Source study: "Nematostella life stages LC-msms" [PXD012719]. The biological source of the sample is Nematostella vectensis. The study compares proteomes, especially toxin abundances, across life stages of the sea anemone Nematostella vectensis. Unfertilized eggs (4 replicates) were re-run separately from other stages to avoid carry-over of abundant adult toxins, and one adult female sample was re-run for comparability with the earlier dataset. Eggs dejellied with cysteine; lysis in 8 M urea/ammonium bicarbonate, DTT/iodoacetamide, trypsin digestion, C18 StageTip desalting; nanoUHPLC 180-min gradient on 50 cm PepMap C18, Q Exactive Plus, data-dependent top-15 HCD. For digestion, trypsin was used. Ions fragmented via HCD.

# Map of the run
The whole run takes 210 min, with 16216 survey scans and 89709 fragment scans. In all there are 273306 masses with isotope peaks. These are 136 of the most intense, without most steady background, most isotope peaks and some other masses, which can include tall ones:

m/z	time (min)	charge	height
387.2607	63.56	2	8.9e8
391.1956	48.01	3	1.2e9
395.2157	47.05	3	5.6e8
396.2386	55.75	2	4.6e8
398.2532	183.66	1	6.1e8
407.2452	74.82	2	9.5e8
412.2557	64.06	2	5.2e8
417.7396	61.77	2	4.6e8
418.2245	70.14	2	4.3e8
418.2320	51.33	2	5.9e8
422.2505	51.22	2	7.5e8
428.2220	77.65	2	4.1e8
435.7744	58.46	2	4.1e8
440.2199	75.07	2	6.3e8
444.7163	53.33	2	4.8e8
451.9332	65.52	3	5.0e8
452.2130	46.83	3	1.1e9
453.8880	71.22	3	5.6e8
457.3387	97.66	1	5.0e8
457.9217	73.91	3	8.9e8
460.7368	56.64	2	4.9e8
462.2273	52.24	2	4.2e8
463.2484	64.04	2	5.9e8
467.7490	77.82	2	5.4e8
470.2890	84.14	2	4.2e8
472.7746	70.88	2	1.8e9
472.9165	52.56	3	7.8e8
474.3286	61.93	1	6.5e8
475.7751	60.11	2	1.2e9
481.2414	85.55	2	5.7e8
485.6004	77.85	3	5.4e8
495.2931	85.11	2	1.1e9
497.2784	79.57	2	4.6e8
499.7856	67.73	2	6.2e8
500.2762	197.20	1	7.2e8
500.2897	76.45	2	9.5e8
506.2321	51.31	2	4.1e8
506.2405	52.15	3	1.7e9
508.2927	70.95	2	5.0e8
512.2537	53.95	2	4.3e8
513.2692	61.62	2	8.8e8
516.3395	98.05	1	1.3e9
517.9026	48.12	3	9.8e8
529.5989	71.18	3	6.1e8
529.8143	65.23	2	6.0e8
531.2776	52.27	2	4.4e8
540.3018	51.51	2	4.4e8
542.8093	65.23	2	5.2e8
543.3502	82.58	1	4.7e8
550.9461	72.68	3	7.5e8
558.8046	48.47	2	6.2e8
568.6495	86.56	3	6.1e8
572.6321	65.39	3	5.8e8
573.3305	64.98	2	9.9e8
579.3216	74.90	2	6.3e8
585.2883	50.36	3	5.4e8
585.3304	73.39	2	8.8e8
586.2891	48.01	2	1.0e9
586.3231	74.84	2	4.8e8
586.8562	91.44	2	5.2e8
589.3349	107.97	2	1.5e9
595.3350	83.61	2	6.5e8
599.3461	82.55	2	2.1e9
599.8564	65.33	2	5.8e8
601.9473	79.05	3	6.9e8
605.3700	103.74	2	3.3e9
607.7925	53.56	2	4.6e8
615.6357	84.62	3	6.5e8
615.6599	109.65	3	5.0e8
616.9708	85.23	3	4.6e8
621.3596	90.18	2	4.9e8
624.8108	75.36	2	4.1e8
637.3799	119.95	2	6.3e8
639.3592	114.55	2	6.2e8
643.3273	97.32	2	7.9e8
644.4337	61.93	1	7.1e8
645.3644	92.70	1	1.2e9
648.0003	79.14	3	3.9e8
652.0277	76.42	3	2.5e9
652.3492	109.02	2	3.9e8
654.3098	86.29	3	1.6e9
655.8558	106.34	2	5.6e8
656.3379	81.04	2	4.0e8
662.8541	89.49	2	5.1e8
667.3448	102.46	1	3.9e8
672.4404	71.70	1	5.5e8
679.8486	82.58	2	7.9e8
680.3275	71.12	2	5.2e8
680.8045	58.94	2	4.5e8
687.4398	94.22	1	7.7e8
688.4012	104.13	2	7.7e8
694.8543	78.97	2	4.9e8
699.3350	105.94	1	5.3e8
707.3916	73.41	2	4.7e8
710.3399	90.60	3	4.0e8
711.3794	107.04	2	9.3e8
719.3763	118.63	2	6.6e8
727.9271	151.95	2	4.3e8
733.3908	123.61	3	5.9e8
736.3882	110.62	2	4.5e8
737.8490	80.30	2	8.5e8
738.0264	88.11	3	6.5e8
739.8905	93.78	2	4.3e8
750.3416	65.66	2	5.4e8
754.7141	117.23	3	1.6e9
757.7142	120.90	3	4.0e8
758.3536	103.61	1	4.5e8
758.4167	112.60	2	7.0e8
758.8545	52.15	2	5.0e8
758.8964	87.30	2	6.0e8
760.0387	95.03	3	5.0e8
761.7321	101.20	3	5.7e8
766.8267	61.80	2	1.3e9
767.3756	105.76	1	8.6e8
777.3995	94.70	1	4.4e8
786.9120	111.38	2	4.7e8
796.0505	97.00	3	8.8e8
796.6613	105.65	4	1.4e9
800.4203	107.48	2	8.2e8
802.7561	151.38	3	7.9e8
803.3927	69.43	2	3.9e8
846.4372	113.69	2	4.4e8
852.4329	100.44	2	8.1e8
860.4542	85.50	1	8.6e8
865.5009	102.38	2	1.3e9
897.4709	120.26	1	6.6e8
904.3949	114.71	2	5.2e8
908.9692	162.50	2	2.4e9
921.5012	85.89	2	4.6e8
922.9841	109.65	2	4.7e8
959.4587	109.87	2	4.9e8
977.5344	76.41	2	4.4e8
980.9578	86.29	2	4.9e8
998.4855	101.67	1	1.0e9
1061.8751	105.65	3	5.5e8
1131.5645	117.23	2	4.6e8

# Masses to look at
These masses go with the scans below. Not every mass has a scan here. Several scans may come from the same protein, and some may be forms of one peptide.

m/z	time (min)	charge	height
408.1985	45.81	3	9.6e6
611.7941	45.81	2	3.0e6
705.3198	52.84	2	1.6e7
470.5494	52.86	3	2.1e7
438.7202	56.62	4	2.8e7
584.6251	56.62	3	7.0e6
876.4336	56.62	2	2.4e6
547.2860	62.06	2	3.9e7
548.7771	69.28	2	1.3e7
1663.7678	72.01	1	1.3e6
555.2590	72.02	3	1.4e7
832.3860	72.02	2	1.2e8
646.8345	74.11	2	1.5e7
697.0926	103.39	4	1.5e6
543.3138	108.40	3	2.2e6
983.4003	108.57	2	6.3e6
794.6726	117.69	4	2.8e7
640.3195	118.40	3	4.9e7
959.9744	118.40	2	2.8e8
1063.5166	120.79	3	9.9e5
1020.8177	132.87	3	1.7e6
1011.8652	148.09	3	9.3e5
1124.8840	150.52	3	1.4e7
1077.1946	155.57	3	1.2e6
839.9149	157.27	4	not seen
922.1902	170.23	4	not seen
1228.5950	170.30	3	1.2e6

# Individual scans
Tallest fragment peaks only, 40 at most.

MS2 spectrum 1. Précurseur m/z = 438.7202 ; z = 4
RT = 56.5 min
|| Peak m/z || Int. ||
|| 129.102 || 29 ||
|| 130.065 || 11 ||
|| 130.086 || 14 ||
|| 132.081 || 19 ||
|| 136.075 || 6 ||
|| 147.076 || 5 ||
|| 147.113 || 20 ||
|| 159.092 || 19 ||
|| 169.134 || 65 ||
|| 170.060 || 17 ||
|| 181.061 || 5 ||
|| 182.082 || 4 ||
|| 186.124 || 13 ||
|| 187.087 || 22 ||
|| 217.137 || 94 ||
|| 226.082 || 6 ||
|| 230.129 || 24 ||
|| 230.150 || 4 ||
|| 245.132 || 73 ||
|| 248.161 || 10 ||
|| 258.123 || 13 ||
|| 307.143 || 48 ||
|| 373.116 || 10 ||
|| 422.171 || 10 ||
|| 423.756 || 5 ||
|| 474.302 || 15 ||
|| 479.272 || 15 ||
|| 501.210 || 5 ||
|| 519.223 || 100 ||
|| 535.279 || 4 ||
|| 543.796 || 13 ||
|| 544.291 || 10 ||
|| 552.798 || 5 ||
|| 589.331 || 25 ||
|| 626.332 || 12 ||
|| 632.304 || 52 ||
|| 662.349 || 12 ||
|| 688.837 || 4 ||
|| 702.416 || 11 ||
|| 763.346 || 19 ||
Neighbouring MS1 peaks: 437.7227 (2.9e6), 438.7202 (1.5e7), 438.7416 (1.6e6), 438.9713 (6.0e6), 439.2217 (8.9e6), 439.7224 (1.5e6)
Possible sequences:
1) AWENFEENKDKLTK (0.90)
From: Uncharacterized protein (NEMVEDRAFT_v1g248130, A7SYQ0)
Labelled peaks: 129.102 (y1-18), 130.086 (y1-17), 147.113 (y1), 159.092 (W immonium), 230.129 (a2), 230.150 (y2-18), 248.161 (y2), 258.123 (b2), 423.756 (y7^2), 479.272 (y8-18^2), 501.210 (b4), 543.796 (y9-18^2), 552.798 (y9^2), 626.332 (y10^2)

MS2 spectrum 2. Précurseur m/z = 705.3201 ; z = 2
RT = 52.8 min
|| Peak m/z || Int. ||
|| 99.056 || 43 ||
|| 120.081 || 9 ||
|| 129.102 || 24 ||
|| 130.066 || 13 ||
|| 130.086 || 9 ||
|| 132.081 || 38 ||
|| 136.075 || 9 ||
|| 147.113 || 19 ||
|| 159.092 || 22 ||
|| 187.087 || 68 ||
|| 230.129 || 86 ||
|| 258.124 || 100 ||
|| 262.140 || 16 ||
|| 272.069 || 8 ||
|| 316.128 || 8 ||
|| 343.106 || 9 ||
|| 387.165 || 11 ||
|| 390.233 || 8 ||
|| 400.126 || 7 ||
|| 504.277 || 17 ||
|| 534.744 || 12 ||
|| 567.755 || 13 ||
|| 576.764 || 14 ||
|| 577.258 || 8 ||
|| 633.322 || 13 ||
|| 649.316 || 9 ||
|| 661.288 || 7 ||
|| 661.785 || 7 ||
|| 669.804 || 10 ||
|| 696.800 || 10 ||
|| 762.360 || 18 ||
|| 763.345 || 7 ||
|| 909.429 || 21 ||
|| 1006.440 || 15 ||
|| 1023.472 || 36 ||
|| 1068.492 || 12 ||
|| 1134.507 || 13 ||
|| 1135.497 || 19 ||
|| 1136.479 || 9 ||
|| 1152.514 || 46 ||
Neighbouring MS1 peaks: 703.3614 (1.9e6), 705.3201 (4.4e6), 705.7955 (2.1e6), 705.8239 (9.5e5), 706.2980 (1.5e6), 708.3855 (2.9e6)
Possible sequences:
1) AWENFEENKDK (0.99)
From: Uncharacterized protein (NEMVEDRAFT_v1g248130, A7SYQ0)
Labelled peaks: 120.081 (F immonium), 129.102 (y1-18), 130.086 (y1-17), 147.113 (y1), 159.092 (W immonium), 230.129 (a2), 258.124 (b2), 262.140 (y2), 316.128 (WE internal), 387.165 (b3), 390.233 (y3), 504.277 (y4), 567.755 (y9-18^2), 576.764 (y9^2), 633.322 (y5), 661.288 (y10-17^2), 661.785 (y10-17^2 M+1), 669.804 (y10^2), 696.800 (parent-17^2), 762.360 (y6), 909.429 (y7), 1006.440 (y8-17), 1023.472 (y8), 1134.507 (y9-18), 1135.497 (y9-17), 1152.514 (y9)

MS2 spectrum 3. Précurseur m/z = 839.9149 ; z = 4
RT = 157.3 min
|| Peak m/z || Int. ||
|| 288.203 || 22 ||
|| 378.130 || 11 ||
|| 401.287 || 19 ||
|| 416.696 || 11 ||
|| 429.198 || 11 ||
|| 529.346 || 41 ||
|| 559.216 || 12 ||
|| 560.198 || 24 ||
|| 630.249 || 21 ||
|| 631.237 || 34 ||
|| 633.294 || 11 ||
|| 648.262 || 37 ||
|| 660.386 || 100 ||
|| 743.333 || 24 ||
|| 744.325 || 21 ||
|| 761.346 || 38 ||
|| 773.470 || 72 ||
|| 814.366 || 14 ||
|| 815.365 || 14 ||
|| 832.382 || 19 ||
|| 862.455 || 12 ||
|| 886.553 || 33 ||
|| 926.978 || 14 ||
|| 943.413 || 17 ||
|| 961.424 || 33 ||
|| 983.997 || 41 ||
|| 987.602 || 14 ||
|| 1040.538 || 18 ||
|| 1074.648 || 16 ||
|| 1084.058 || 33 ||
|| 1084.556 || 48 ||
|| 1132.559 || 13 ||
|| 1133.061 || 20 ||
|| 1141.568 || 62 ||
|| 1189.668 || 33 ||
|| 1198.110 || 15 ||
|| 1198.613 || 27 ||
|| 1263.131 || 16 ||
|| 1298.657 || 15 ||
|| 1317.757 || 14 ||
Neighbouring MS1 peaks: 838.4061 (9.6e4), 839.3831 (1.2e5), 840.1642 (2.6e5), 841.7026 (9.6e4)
Possible sequences:
1) KAFDDAIAELDSLNEDQYKDSTLIMQLLR selected as M+1 (0.90)
From: 14-3-3 domain-containing protein (NEMVEDRAFT_v1g184113, A7S0E0)
Labelled peaks: 288.203 (y2), 378.130 (FDD internal), 401.287 (y3), 429.198 (AELD internal), 529.346 (y4), 660.386 (y5), 761.346 (b20^3), 773.470 (y6), 862.455 (y14^2), 886.553 (y7), 926.978 (y15^2), 983.997 (y16^2), 987.602 (y8), 1040.538 (y17^2), 1084.058 (y18^2), 1084.556 (y18^2 M+1), 1132.559 (y19-18^2), 1133.061 (y19-17^2), 1141.568 (y19^2), 1189.668 (y10), 1198.110 (y20^2), 1198.613 (y20^2 M+1), 1317.757 (y11)

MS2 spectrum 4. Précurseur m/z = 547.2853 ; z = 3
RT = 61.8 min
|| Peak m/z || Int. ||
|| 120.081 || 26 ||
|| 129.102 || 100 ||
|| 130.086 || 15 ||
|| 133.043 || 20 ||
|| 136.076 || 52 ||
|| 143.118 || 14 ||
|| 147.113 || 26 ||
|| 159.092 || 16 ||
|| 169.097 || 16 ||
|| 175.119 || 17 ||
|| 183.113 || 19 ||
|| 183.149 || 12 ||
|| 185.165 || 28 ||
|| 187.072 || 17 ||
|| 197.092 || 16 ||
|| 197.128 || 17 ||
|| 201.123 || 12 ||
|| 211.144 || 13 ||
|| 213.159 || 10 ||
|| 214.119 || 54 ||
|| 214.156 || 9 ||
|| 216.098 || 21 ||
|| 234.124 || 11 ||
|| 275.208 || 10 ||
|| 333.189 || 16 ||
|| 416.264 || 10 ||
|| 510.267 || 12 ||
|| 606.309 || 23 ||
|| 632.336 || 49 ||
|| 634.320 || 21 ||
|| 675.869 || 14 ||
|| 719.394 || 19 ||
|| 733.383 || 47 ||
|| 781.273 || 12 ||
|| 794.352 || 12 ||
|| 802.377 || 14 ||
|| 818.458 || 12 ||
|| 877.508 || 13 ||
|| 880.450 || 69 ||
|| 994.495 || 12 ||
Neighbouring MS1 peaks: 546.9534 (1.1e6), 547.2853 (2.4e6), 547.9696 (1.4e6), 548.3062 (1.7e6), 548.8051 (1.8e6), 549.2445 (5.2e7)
Possible sequences: unknown

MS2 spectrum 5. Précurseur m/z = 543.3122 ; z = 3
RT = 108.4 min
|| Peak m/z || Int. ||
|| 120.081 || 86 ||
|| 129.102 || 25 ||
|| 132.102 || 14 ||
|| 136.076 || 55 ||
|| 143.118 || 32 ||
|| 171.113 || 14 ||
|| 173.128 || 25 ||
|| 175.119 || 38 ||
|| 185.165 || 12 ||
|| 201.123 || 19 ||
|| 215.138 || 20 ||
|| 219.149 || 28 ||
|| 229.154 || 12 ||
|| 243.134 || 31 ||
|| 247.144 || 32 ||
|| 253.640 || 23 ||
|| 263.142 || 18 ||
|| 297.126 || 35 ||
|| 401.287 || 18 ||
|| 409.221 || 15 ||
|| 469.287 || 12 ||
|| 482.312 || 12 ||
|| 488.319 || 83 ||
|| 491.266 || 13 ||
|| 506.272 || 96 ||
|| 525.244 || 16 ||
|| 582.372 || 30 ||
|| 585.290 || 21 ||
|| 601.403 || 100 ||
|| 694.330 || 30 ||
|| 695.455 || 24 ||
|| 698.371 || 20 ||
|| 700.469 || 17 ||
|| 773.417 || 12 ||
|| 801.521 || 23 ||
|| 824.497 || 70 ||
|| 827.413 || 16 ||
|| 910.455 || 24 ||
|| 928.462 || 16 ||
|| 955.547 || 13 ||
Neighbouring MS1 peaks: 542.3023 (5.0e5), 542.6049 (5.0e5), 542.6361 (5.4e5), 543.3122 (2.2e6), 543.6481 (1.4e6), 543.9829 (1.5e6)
Possible sequences:
1) KTEPELETVLSIIR (0.99)
From: Elongator complex protein 1 (NEMVEDRAFT_v1g189570, A7SGD5)
Labelled peaks: 175.119 (y1), 401.287 (y3), 488.319 (y4), 585.290 (b5), 601.403 (y5), 698.371 (b6), 700.469 (y6), 801.521 (y7), 827.413 (b7), 910.455 (b8-18), 928.462 (b8)

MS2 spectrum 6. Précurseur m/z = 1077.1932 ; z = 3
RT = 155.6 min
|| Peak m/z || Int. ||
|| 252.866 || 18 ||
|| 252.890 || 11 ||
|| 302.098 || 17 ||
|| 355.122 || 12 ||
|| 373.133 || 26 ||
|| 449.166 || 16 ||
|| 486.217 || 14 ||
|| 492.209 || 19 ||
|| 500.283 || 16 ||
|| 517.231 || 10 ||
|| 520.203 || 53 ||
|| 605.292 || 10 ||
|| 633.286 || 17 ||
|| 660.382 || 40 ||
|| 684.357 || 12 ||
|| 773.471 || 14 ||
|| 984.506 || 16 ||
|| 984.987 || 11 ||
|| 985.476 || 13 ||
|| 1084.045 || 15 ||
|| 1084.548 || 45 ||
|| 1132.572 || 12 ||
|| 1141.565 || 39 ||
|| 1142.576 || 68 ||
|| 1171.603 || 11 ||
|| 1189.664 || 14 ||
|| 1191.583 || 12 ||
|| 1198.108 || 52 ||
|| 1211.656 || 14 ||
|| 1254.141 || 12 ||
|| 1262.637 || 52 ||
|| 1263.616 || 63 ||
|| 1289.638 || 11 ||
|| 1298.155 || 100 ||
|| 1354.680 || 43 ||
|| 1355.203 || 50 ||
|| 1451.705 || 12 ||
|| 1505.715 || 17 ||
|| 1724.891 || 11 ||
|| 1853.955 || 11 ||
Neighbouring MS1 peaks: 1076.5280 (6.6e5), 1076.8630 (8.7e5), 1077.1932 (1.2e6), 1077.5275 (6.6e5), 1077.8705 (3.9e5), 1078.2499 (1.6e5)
Possible sequences:
1) AFDDAIAELDSLNEDQYKDSTLIMQLLR selected as M+2 (0.90)
From: 14-3-3 domain-containing protein (NEMVEDRAFT_v1g184113, A7S0E0)
Labelled peaks: 302.098 (DDA internal), 355.122 (EDQ-18 internal), 373.133 (EDQ internal), 449.166 (b4), 492.209 (a5), 520.203 (b5), 605.292 (a6), 633.286 (b6), 660.382 (y5), 773.471 (y6), 1084.045 (y18^2), 1084.548 (y18^2 M+1), 1132.572 (y19-18^2), 1141.565 (y19^2), 1189.664 (y10), 1198.108 (y20^2), 1254.141 (y21-17^2), 1262.637 (y21^2), 1289.638 (y22-17^2), 1298.155 (y22^2), 1354.680 (y23^2)

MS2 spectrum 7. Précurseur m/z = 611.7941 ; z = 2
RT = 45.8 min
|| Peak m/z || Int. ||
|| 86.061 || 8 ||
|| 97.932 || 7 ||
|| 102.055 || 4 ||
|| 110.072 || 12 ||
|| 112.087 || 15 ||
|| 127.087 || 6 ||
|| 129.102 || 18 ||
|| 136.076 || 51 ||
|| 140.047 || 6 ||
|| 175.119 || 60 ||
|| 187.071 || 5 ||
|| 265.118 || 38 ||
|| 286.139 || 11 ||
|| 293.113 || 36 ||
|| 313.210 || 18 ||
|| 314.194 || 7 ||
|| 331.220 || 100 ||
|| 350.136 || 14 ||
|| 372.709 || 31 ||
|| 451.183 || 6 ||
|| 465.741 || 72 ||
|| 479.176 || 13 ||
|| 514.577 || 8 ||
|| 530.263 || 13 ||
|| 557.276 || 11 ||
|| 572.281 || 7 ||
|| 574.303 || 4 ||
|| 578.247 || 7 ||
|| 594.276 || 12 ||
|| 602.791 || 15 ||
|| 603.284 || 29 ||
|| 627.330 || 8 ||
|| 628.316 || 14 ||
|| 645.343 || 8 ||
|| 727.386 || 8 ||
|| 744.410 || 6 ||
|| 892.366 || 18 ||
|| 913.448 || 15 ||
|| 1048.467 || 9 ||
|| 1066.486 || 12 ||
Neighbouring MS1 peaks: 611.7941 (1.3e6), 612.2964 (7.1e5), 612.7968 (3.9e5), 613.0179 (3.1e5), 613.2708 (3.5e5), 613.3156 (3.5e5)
Possible sequences:
1) YEGEVAGADRR (0.99)
From: 14-3-3 domain-containing protein (NEMVEDRAFT_v1g184113, A7S0E0)
Labelled peaks: 102.055 (E immonium), 112.087 (R-17 immonium), 136.076 (Y immonium), 175.119 (y1), 187.071 (EG internal), 265.118 (a2), 286.139 (GEV internal), 293.113 (b2), 313.210 (y2-18), 314.194 (y2-17), 331.220 (y2), 350.136 (b3), 372.709 (y7^2), 451.183 (a4), 465.741 (y9^2), 479.176 (b4), 530.263 (y10^2), 557.276 (y5-17), 574.303 (y5), 578.247 (b5), 602.791 (parent-18^2), 603.284 (parent-17^2), 627.330 (y6-18), 628.316 (y6-17), 645.343 (y6), 727.386 (y7-17), 744.410 (y7), 892.366 (b9), 913.448 (y9-17), 1048.467 (b10)

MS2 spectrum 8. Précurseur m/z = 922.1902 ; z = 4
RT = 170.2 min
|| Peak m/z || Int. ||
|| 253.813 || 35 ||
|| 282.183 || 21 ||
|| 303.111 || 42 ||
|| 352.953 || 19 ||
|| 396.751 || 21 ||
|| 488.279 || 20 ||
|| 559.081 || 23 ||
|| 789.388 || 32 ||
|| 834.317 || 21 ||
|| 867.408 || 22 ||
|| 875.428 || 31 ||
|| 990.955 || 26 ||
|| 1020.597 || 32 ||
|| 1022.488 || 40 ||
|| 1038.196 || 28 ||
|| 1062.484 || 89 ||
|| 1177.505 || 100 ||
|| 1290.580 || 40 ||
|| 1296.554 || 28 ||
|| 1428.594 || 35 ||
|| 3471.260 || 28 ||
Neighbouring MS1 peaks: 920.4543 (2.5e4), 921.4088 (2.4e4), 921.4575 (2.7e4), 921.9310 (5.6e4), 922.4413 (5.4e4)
Possible sequences:
1) FTEAATVLEDYAKDPEEAIVSLLDGSEWDEALR selected as M+3 (0.60)
2) something unlisted (0.40)
From: Elongator complex protein 1 (NEMVEDRAFT_v1g189570, A7SGD5), if the peptide is right
Labelled peaks: 488.279 (y4), 789.388 (y6), 990.955 (b18^2), 1062.484 (y9), 1177.505 (y10), 1290.580 (y11)

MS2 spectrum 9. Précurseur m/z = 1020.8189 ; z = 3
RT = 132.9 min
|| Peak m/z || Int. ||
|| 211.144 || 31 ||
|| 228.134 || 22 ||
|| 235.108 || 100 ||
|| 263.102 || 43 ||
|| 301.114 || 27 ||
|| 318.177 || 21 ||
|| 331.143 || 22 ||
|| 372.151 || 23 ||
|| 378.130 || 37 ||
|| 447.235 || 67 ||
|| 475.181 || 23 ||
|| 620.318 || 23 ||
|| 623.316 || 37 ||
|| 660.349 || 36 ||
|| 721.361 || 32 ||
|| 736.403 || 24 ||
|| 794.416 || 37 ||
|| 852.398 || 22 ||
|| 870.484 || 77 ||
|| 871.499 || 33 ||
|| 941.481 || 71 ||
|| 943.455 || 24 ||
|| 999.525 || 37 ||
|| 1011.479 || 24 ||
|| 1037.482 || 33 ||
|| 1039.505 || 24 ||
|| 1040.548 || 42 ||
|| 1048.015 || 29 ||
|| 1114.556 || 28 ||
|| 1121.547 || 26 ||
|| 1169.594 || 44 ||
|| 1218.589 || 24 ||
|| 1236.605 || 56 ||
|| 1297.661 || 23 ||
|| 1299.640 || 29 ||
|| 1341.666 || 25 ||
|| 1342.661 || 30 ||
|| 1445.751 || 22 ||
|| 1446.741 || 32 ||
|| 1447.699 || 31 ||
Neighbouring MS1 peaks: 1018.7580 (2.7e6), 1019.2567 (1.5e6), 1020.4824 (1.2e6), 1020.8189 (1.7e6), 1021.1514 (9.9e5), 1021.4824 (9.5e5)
Possible sequences:
1) DFDPITEFPIHTAEFGQDEPINVGWGK selected as M+1 (0.90)
From: Elongator complex protein 1 (NEMVEDRAFT_v1g189570, A7SGD5)
Labelled peaks: 211.144 (PI internal), 228.134 (IN internal), 235.108 (a2), 263.102 (b2), 301.114 (GQD internal), 378.130 (b3), 447.235 (y4), 475.181 (b4), 660.349 (y6), 870.484 (y8), 999.525 (y9), 1039.505 (y19-17^2), 1048.015 (y19^2), 1114.556 (y10), 1121.547 (y20^2), 1236.605 (y22^2), 1299.640 (y12), 1341.666 (y24^2)

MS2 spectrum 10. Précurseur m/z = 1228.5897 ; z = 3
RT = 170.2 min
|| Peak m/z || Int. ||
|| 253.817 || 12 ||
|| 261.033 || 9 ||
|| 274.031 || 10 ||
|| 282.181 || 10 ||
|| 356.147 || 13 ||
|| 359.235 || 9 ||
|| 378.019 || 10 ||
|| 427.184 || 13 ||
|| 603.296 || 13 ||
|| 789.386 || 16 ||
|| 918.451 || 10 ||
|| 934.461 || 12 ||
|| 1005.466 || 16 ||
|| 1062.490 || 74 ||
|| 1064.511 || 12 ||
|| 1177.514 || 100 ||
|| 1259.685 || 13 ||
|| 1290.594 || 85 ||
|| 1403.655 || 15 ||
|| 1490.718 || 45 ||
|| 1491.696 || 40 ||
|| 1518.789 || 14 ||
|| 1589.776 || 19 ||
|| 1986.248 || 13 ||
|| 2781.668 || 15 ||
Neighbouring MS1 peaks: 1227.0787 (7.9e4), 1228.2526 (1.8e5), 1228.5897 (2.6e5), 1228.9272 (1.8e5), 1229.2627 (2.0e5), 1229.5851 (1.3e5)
Possible sequences:
1) FTEAATVLEDYAKDPEEAIVSLLDGSEWDEALR selected as M+1 (0.90)
From: Elongator complex protein 1 (NEMVEDRAFT_v1g189570, A7SGD5)
Labelled peaks: 356.147 (PEE internal), 359.235 (y3), 427.184 (PEEA internal), 789.386 (y6), 1005.466 (y8), 1062.490 (y9), 1177.514 (y10), 1290.594 (y11), 1403.655 (y12), 1490.718 (y13), 1589.776 (y14)

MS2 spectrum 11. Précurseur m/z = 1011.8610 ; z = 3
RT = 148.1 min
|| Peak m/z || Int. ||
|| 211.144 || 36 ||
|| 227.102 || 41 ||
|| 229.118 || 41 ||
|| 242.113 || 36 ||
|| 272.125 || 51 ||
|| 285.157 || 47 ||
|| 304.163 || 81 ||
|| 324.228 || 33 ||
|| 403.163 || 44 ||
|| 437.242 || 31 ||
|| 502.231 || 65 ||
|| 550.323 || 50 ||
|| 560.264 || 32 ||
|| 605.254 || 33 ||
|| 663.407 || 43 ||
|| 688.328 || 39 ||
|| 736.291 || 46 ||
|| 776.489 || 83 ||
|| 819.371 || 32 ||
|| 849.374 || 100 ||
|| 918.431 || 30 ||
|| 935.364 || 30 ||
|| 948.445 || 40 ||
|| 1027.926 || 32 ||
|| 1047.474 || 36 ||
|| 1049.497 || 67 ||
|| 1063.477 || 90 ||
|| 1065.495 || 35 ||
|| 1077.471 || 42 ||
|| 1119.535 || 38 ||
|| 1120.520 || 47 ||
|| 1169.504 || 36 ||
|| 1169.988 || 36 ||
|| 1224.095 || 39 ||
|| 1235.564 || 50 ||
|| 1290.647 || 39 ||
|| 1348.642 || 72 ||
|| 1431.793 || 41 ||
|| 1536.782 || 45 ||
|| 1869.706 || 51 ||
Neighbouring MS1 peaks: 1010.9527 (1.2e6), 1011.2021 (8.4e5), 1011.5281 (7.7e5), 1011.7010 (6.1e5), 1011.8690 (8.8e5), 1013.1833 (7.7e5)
Possible sequences:
1) LLPEPLIPNNLQN[+0.9840]NILDATVIMDADER selected as M+1 (0.20)
2) LLPEPLIPN[+0.9840]NLQNNILDATVIMDADER selected as M+1 (0.20)
3) LLPEPLIPNNLQNN[+0.9840]ILDATVIMDADER selected as M+1 (0.20)
4) LLPEPLIPNN[+0.9840]LQNNILDATVIMDADER selected as M+1 (0.15)
5) something unlisted (0.25)
From: Rho GTPase-activating protein 5 (NEMVEDRAFT_v1g240750, A7RUA5), if the peptide is right
Labelled peaks for the first candidate: 211.144 (LP internal), 227.102 (PE internal), 229.118 (LD internal), 304.163 (y2), 324.228 (b3), 437.242 (LPEP internal), 550.323 (b5), 605.254 (y5), 663.407 (b6), 736.291 (y6), 776.489 (b7), 849.374 (y7), 948.445 (y8), 1049.497 (y9), 1120.520 (y10), 1235.564 (y11), 1290.647 (y23^2), 1348.642 (y12)

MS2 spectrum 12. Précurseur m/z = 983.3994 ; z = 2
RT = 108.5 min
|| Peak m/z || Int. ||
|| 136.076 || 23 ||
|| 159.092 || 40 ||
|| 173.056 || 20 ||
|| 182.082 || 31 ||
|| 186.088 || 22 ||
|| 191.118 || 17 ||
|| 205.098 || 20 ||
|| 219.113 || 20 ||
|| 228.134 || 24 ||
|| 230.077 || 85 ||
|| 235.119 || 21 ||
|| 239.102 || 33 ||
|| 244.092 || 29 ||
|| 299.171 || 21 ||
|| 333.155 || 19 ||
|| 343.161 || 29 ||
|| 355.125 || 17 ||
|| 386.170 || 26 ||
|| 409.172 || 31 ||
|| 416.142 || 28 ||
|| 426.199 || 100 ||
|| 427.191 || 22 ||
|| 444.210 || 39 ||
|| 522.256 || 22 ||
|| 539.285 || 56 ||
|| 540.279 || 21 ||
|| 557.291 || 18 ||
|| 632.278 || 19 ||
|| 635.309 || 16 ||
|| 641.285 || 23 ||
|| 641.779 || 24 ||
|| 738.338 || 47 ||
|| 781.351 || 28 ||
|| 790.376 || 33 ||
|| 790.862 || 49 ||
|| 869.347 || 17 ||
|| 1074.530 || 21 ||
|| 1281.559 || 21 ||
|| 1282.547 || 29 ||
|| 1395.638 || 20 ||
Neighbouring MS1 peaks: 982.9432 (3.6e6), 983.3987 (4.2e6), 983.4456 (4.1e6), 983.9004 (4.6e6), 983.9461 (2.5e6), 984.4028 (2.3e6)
Possible sequences:
1) DNLTLWSSENQEDQGDD (0.90)
From: 14-3-3 domain-containing protein (NEMVEDRAFT_v1g184113, A7S0E0)
Labelled peaks: 159.092 (W immonium), 230.077 (b2), 343.161 (b3), 416.142 (y4-18), 426.199 (b4-18), 444.210 (b4), 539.285 (b5-18), 557.291 (b5)

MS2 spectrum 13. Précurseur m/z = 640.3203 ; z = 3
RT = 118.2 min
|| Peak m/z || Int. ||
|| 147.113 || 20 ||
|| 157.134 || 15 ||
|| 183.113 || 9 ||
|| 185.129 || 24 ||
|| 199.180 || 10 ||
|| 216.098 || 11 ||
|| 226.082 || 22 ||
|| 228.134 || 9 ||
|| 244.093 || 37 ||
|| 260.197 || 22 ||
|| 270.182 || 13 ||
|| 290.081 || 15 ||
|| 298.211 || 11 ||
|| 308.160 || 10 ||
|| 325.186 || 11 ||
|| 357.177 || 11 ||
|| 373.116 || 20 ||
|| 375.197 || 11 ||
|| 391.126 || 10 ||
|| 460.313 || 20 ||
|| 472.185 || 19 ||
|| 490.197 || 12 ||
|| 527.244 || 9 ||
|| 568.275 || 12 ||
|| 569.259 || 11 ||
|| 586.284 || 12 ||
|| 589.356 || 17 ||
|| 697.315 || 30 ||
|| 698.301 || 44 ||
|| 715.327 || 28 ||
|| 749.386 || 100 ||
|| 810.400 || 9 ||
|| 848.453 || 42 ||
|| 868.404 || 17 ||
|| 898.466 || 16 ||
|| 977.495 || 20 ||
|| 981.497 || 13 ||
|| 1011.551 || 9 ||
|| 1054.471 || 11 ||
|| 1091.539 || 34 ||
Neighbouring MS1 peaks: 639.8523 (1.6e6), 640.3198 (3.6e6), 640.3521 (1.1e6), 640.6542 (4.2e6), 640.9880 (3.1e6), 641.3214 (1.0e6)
Possible sequences:
1) QTIENELNEVC[+57.0215]ETVLK (0.99)
From: 14-3-3 domain-containing protein (NEMVEDRAFT_v1g184113, A7S0E0)
Labelled peaks: 147.113 (y1), 216.098 (EN-28 internal), 226.082 (EN-18 internal), 228.134 (LN internal), 244.093 (EN internal), 260.197 (y2), 290.081 (C[+57.0215]E internal), 325.186 (b3-18), 357.177 (IEN internal), 373.116 (C[+57.0215]ET-18 internal), 375.197 (y6^2), 391.126 (C[+57.0215]ET internal), 460.313 (y4), 490.197 (VC[+57.0215]ET internal), 568.275 (b5-18), 569.259 (b5-17), 586.284 (b5), 589.356 (y5), 697.315 (b6-18), 698.301 (b6-17), 715.327 (b6), 749.386 (y6), 810.400 (b7-18), 848.453 (y7), 977.495 (y8), 1054.471 (b9-17), 1091.539 (y9)

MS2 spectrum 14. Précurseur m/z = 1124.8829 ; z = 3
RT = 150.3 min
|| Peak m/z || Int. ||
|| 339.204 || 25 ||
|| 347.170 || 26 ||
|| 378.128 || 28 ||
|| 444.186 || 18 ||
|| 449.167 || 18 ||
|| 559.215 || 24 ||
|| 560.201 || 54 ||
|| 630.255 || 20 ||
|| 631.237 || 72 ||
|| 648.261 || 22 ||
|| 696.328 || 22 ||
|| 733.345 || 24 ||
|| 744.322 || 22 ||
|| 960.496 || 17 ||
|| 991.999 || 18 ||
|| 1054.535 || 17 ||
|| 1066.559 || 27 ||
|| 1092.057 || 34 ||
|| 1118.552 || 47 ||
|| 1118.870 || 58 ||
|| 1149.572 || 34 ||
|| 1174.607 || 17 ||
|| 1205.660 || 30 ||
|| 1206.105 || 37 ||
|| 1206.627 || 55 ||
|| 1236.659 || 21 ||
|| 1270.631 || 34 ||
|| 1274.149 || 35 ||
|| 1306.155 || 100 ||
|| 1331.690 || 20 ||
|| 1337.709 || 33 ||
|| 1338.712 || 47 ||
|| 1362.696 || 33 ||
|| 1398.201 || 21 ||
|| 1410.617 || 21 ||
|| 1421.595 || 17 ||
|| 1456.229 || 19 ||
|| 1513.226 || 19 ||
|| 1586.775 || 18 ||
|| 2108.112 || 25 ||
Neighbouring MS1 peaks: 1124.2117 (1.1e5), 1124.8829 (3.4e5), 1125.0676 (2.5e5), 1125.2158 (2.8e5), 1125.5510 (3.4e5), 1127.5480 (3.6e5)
Possible sequences:
1) KAFDDAIAELDSLNEDQYKDSTLIM[+15.9949]QLLR selected as M+1 (0.90)
From: 14-3-3 domain-containing protein (NEMVEDRAFT_v1g184113, A7S0E0)
Labelled peaks: 378.128 (FDD internal), 449.167 (AFDD internal), 991.999 (y16^2), 1092.057 (y18^2), 1118.552 (parent-18^3), 1149.572 (y19^2), 1205.660 (y10), 1206.105 (y20^2), 1270.631 (y21^2), 1274.149 (y22-64^2), 1306.155 (y22^2), 1362.696 (y23^2), 1586.775 (y27^2)

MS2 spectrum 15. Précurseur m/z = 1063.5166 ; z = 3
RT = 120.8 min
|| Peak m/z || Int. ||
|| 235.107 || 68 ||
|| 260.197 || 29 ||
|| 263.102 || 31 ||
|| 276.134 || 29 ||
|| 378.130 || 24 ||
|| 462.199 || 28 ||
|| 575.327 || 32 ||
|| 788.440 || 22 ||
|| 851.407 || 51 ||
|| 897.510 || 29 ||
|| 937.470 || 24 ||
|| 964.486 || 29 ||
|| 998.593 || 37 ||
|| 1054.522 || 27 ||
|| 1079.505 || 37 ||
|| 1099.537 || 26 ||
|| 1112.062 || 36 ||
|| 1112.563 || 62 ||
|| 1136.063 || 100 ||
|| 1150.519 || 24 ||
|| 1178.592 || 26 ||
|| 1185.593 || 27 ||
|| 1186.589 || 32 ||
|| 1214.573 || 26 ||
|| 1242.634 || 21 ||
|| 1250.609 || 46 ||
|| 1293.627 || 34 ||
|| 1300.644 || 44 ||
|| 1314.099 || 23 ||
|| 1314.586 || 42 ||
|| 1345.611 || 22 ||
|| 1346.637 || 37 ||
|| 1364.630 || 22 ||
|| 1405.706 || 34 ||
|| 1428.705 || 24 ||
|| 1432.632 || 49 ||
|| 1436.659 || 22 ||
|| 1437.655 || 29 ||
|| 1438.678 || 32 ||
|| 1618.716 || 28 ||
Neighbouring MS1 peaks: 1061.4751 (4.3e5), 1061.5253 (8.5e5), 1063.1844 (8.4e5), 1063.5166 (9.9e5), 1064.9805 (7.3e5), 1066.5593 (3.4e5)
Possible sequences:
1) DFDPITEFPIHTAEFGQDEPINVGWGKK selected as M+1 (0.90)
From: Elongator complex protein 1 (NEMVEDRAFT_v1g189570, A7SGD5)
Labelled peaks: 235.107 (a2), 263.102 (b2), 378.130 (b3), 462.199 (EFGQ internal), 575.327 (y5), 788.440 (y7), 937.470 (y25^3), 1054.522 (y19-18^2), 1112.062 (y20^2), 1112.563 (y20^2 M+1), 1185.593 (y21^2), 1242.634 (y11), 1300.644 (y23^2), 1405.706 (y25^2)

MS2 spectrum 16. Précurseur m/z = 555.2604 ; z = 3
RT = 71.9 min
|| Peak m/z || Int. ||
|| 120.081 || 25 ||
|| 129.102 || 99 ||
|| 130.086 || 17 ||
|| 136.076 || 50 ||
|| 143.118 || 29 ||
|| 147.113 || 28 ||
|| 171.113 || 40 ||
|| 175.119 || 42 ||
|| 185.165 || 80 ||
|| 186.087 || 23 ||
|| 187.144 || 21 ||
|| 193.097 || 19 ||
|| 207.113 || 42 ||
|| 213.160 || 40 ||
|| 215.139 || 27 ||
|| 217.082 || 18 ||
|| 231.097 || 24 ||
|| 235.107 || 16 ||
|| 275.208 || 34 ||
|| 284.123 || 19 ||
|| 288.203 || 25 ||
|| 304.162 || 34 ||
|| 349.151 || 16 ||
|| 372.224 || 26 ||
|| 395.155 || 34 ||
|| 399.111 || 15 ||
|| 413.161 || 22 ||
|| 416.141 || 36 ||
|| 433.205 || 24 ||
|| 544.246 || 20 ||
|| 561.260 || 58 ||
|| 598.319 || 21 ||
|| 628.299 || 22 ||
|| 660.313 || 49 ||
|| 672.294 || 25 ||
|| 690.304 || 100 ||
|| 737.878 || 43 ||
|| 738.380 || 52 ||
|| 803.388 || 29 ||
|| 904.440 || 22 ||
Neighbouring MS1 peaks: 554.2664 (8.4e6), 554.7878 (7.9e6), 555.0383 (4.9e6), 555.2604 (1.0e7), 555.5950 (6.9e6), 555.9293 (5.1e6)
Possible sequences:
1) EATEISETLEQEER (0.99)
From: 14-3-3 domain-containing protein (NEMVEDRAFT_v1g184113, A7S0E0)
Labelled peaks: 175.119 (y1), 284.123 (b3-18), 304.162 (y2), 413.161 (b4-18), 433.205 (y3), 544.246 (y4-17), 561.260 (y4), 672.294 (y5-18), 690.304 (y5), 803.388 (y6), 904.440 (y7)

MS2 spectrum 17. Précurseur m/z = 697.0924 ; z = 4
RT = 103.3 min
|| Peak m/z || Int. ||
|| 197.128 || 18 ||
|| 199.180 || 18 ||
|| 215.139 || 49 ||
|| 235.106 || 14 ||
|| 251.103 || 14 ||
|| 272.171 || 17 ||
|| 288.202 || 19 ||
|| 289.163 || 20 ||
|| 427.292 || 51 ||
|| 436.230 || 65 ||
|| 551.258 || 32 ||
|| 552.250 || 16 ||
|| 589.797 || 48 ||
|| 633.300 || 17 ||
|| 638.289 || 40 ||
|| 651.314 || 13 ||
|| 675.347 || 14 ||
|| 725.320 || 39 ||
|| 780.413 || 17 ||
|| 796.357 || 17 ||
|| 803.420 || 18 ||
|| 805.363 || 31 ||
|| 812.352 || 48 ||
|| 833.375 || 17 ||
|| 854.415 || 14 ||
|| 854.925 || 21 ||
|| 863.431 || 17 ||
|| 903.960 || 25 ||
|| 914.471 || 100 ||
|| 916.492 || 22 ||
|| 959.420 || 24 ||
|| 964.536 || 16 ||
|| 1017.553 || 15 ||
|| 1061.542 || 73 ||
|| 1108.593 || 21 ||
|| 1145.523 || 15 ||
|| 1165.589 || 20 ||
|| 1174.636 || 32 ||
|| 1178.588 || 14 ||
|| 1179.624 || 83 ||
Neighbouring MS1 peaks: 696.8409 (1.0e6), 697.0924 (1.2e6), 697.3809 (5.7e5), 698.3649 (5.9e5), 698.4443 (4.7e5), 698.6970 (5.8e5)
Possible sequences:
1) FVRPLADDFIPEHTSVFSSSDFGGR selected as M+2 (0.99)
From: Rho GTPase-activating protein 5 (NEMVEDRAFT_v1g240750, A7RUA5)
Labelled peaks: 235.106 (FS internal), 289.163 (y3), 436.230 (y4), 551.258 (y5), 638.289 (y6), 651.314 (PEHTSV internal), 725.320 (y7), 796.357 (y15-18^2), 805.363 (y15^2), 812.352 (y8), 854.925 (b15-17^2), 863.431 (b15^2), 903.960 (b16-18^2), 914.471 (b8), 959.420 (y9), 1061.542 (b9), 1145.523 (y11), 1174.636 (b10)

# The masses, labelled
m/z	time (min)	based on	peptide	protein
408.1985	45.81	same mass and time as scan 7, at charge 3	YEGEVAGADRR	14-3-3 domain-containing protein (A7S0E0)
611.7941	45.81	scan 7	YEGEVAGADRR	14-3-3 domain-containing protein (A7S0E0)
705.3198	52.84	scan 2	AWENFEENKDK	Uncharacterized protein (A7SYQ0)
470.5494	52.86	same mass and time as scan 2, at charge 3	AWENFEENKDK	Uncharacterized protein (A7SYQ0)
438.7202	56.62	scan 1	AWENFEENKDKLTK	Uncharacterized protein (A7SYQ0)
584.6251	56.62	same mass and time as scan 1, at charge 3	AWENFEENKDKLTK	Uncharacterized protein (A7SYQ0)
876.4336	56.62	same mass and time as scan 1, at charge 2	AWENFEENKDKLTK	Uncharacterized protein (A7SYQ0)
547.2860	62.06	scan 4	unknown	-
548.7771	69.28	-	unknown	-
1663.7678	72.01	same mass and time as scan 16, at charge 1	EATEISETLEQEER	14-3-3 domain-containing protein (A7S0E0)
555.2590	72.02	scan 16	EATEISETLEQEER	14-3-3 domain-containing protein (A7S0E0)
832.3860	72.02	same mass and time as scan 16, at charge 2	EATEISETLEQEER	14-3-3 domain-containing protein (A7S0E0)
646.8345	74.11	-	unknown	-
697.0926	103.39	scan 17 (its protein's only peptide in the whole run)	FVRPLADDFIPEHTSVFSSSDFGGR selected as M+2	Rho GTPase-activating protein 5 (A7RUA5) (rests on one peptide)
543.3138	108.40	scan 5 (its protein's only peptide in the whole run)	KTEPELETVLSIIR	Elongator complex protein 1 (A7SGD5) (rests on one peptide)
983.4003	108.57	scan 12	DNLTLWSSENQEDQGDD	14-3-3 domain-containing protein (A7S0E0)
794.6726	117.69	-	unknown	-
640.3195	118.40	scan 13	QTIENELNEVC[+57.0215]ETVLK	14-3-3 domain-containing protein (A7S0E0)
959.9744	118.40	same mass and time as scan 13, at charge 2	QTIENELNEVC[+57.0215]ETVLK	14-3-3 domain-containing protein (A7S0E0)
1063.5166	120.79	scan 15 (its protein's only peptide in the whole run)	DFDPITEFPIHTAEFGQDEPINVGWGKK selected as M+1	Elongator complex protein 1 (A7SGD5) (rests on one peptide)
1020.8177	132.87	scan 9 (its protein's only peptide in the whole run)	DFDPITEFPIHTAEFGQDEPINVGWGK selected as M+1	Elongator complex protein 1 (A7SGD5) (rests on one peptide)
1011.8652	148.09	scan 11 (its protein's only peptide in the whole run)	LLPEPLIPNNLQN[+0.9840]NILDATVIMDADER selected as M+1 (only a guess)	Rho GTPase-activating protein 5 (A7RUA5), if the peptide is right (rests on one peptide)
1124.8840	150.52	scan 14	KAFDDAIAELDSLNEDQYKDSTLIM[+15.9949]QLLR selected as M+1	14-3-3 domain-containing protein (A7S0E0)
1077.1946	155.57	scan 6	AFDDAIAELDSLNEDQYKDSTLIMQLLR selected as M+2	14-3-3 domain-containing protein (A7S0E0)
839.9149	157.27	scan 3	KAFDDAIAELDSLNEDQYKDSTLIMQLLR selected as M+1	14-3-3 domain-containing protein (A7S0E0)
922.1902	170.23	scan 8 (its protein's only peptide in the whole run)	FTEAATVLEDYAKDPEEAIVSLLDGSEWDEALR selected as M+3 (uncertain)	Elongator complex protein 1 (A7SGD5), if the peptide is right (rests on one peptide)
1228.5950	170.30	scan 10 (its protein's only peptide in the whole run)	FTEAATVLEDYAKDPEEAIVSLLDGSEWDEALR selected as M+1	Elongator complex protein 1 (A7SGD5) (rests on one peptide)

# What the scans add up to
- Scans 1 and 2: 2 peptides of Uncharacterized protein (NEMVEDRAFT_v1g248130, A7SYQ0). These scans cover residues 115-128 of its 182 residues.
- Scans 3, 6, 7, 12, 13, 14 and 16: 6 peptides of 14-3-3 domain-containing protein (NEMVEDRAFT_v1g184113, A7S0E0). These scans cover residues 29-42, 85-100, 129-139 and 197-242 of its 242 residues.
- Scans 5, 9, 10 and 15: 4 peptides of Elongator complex protein 1 (NEMVEDRAFT_v1g189570, A7SGD5). These scans cover residues 139-166, 831-844 and 1047-1079 of its 1280 residues. Scan 8 may belong here too.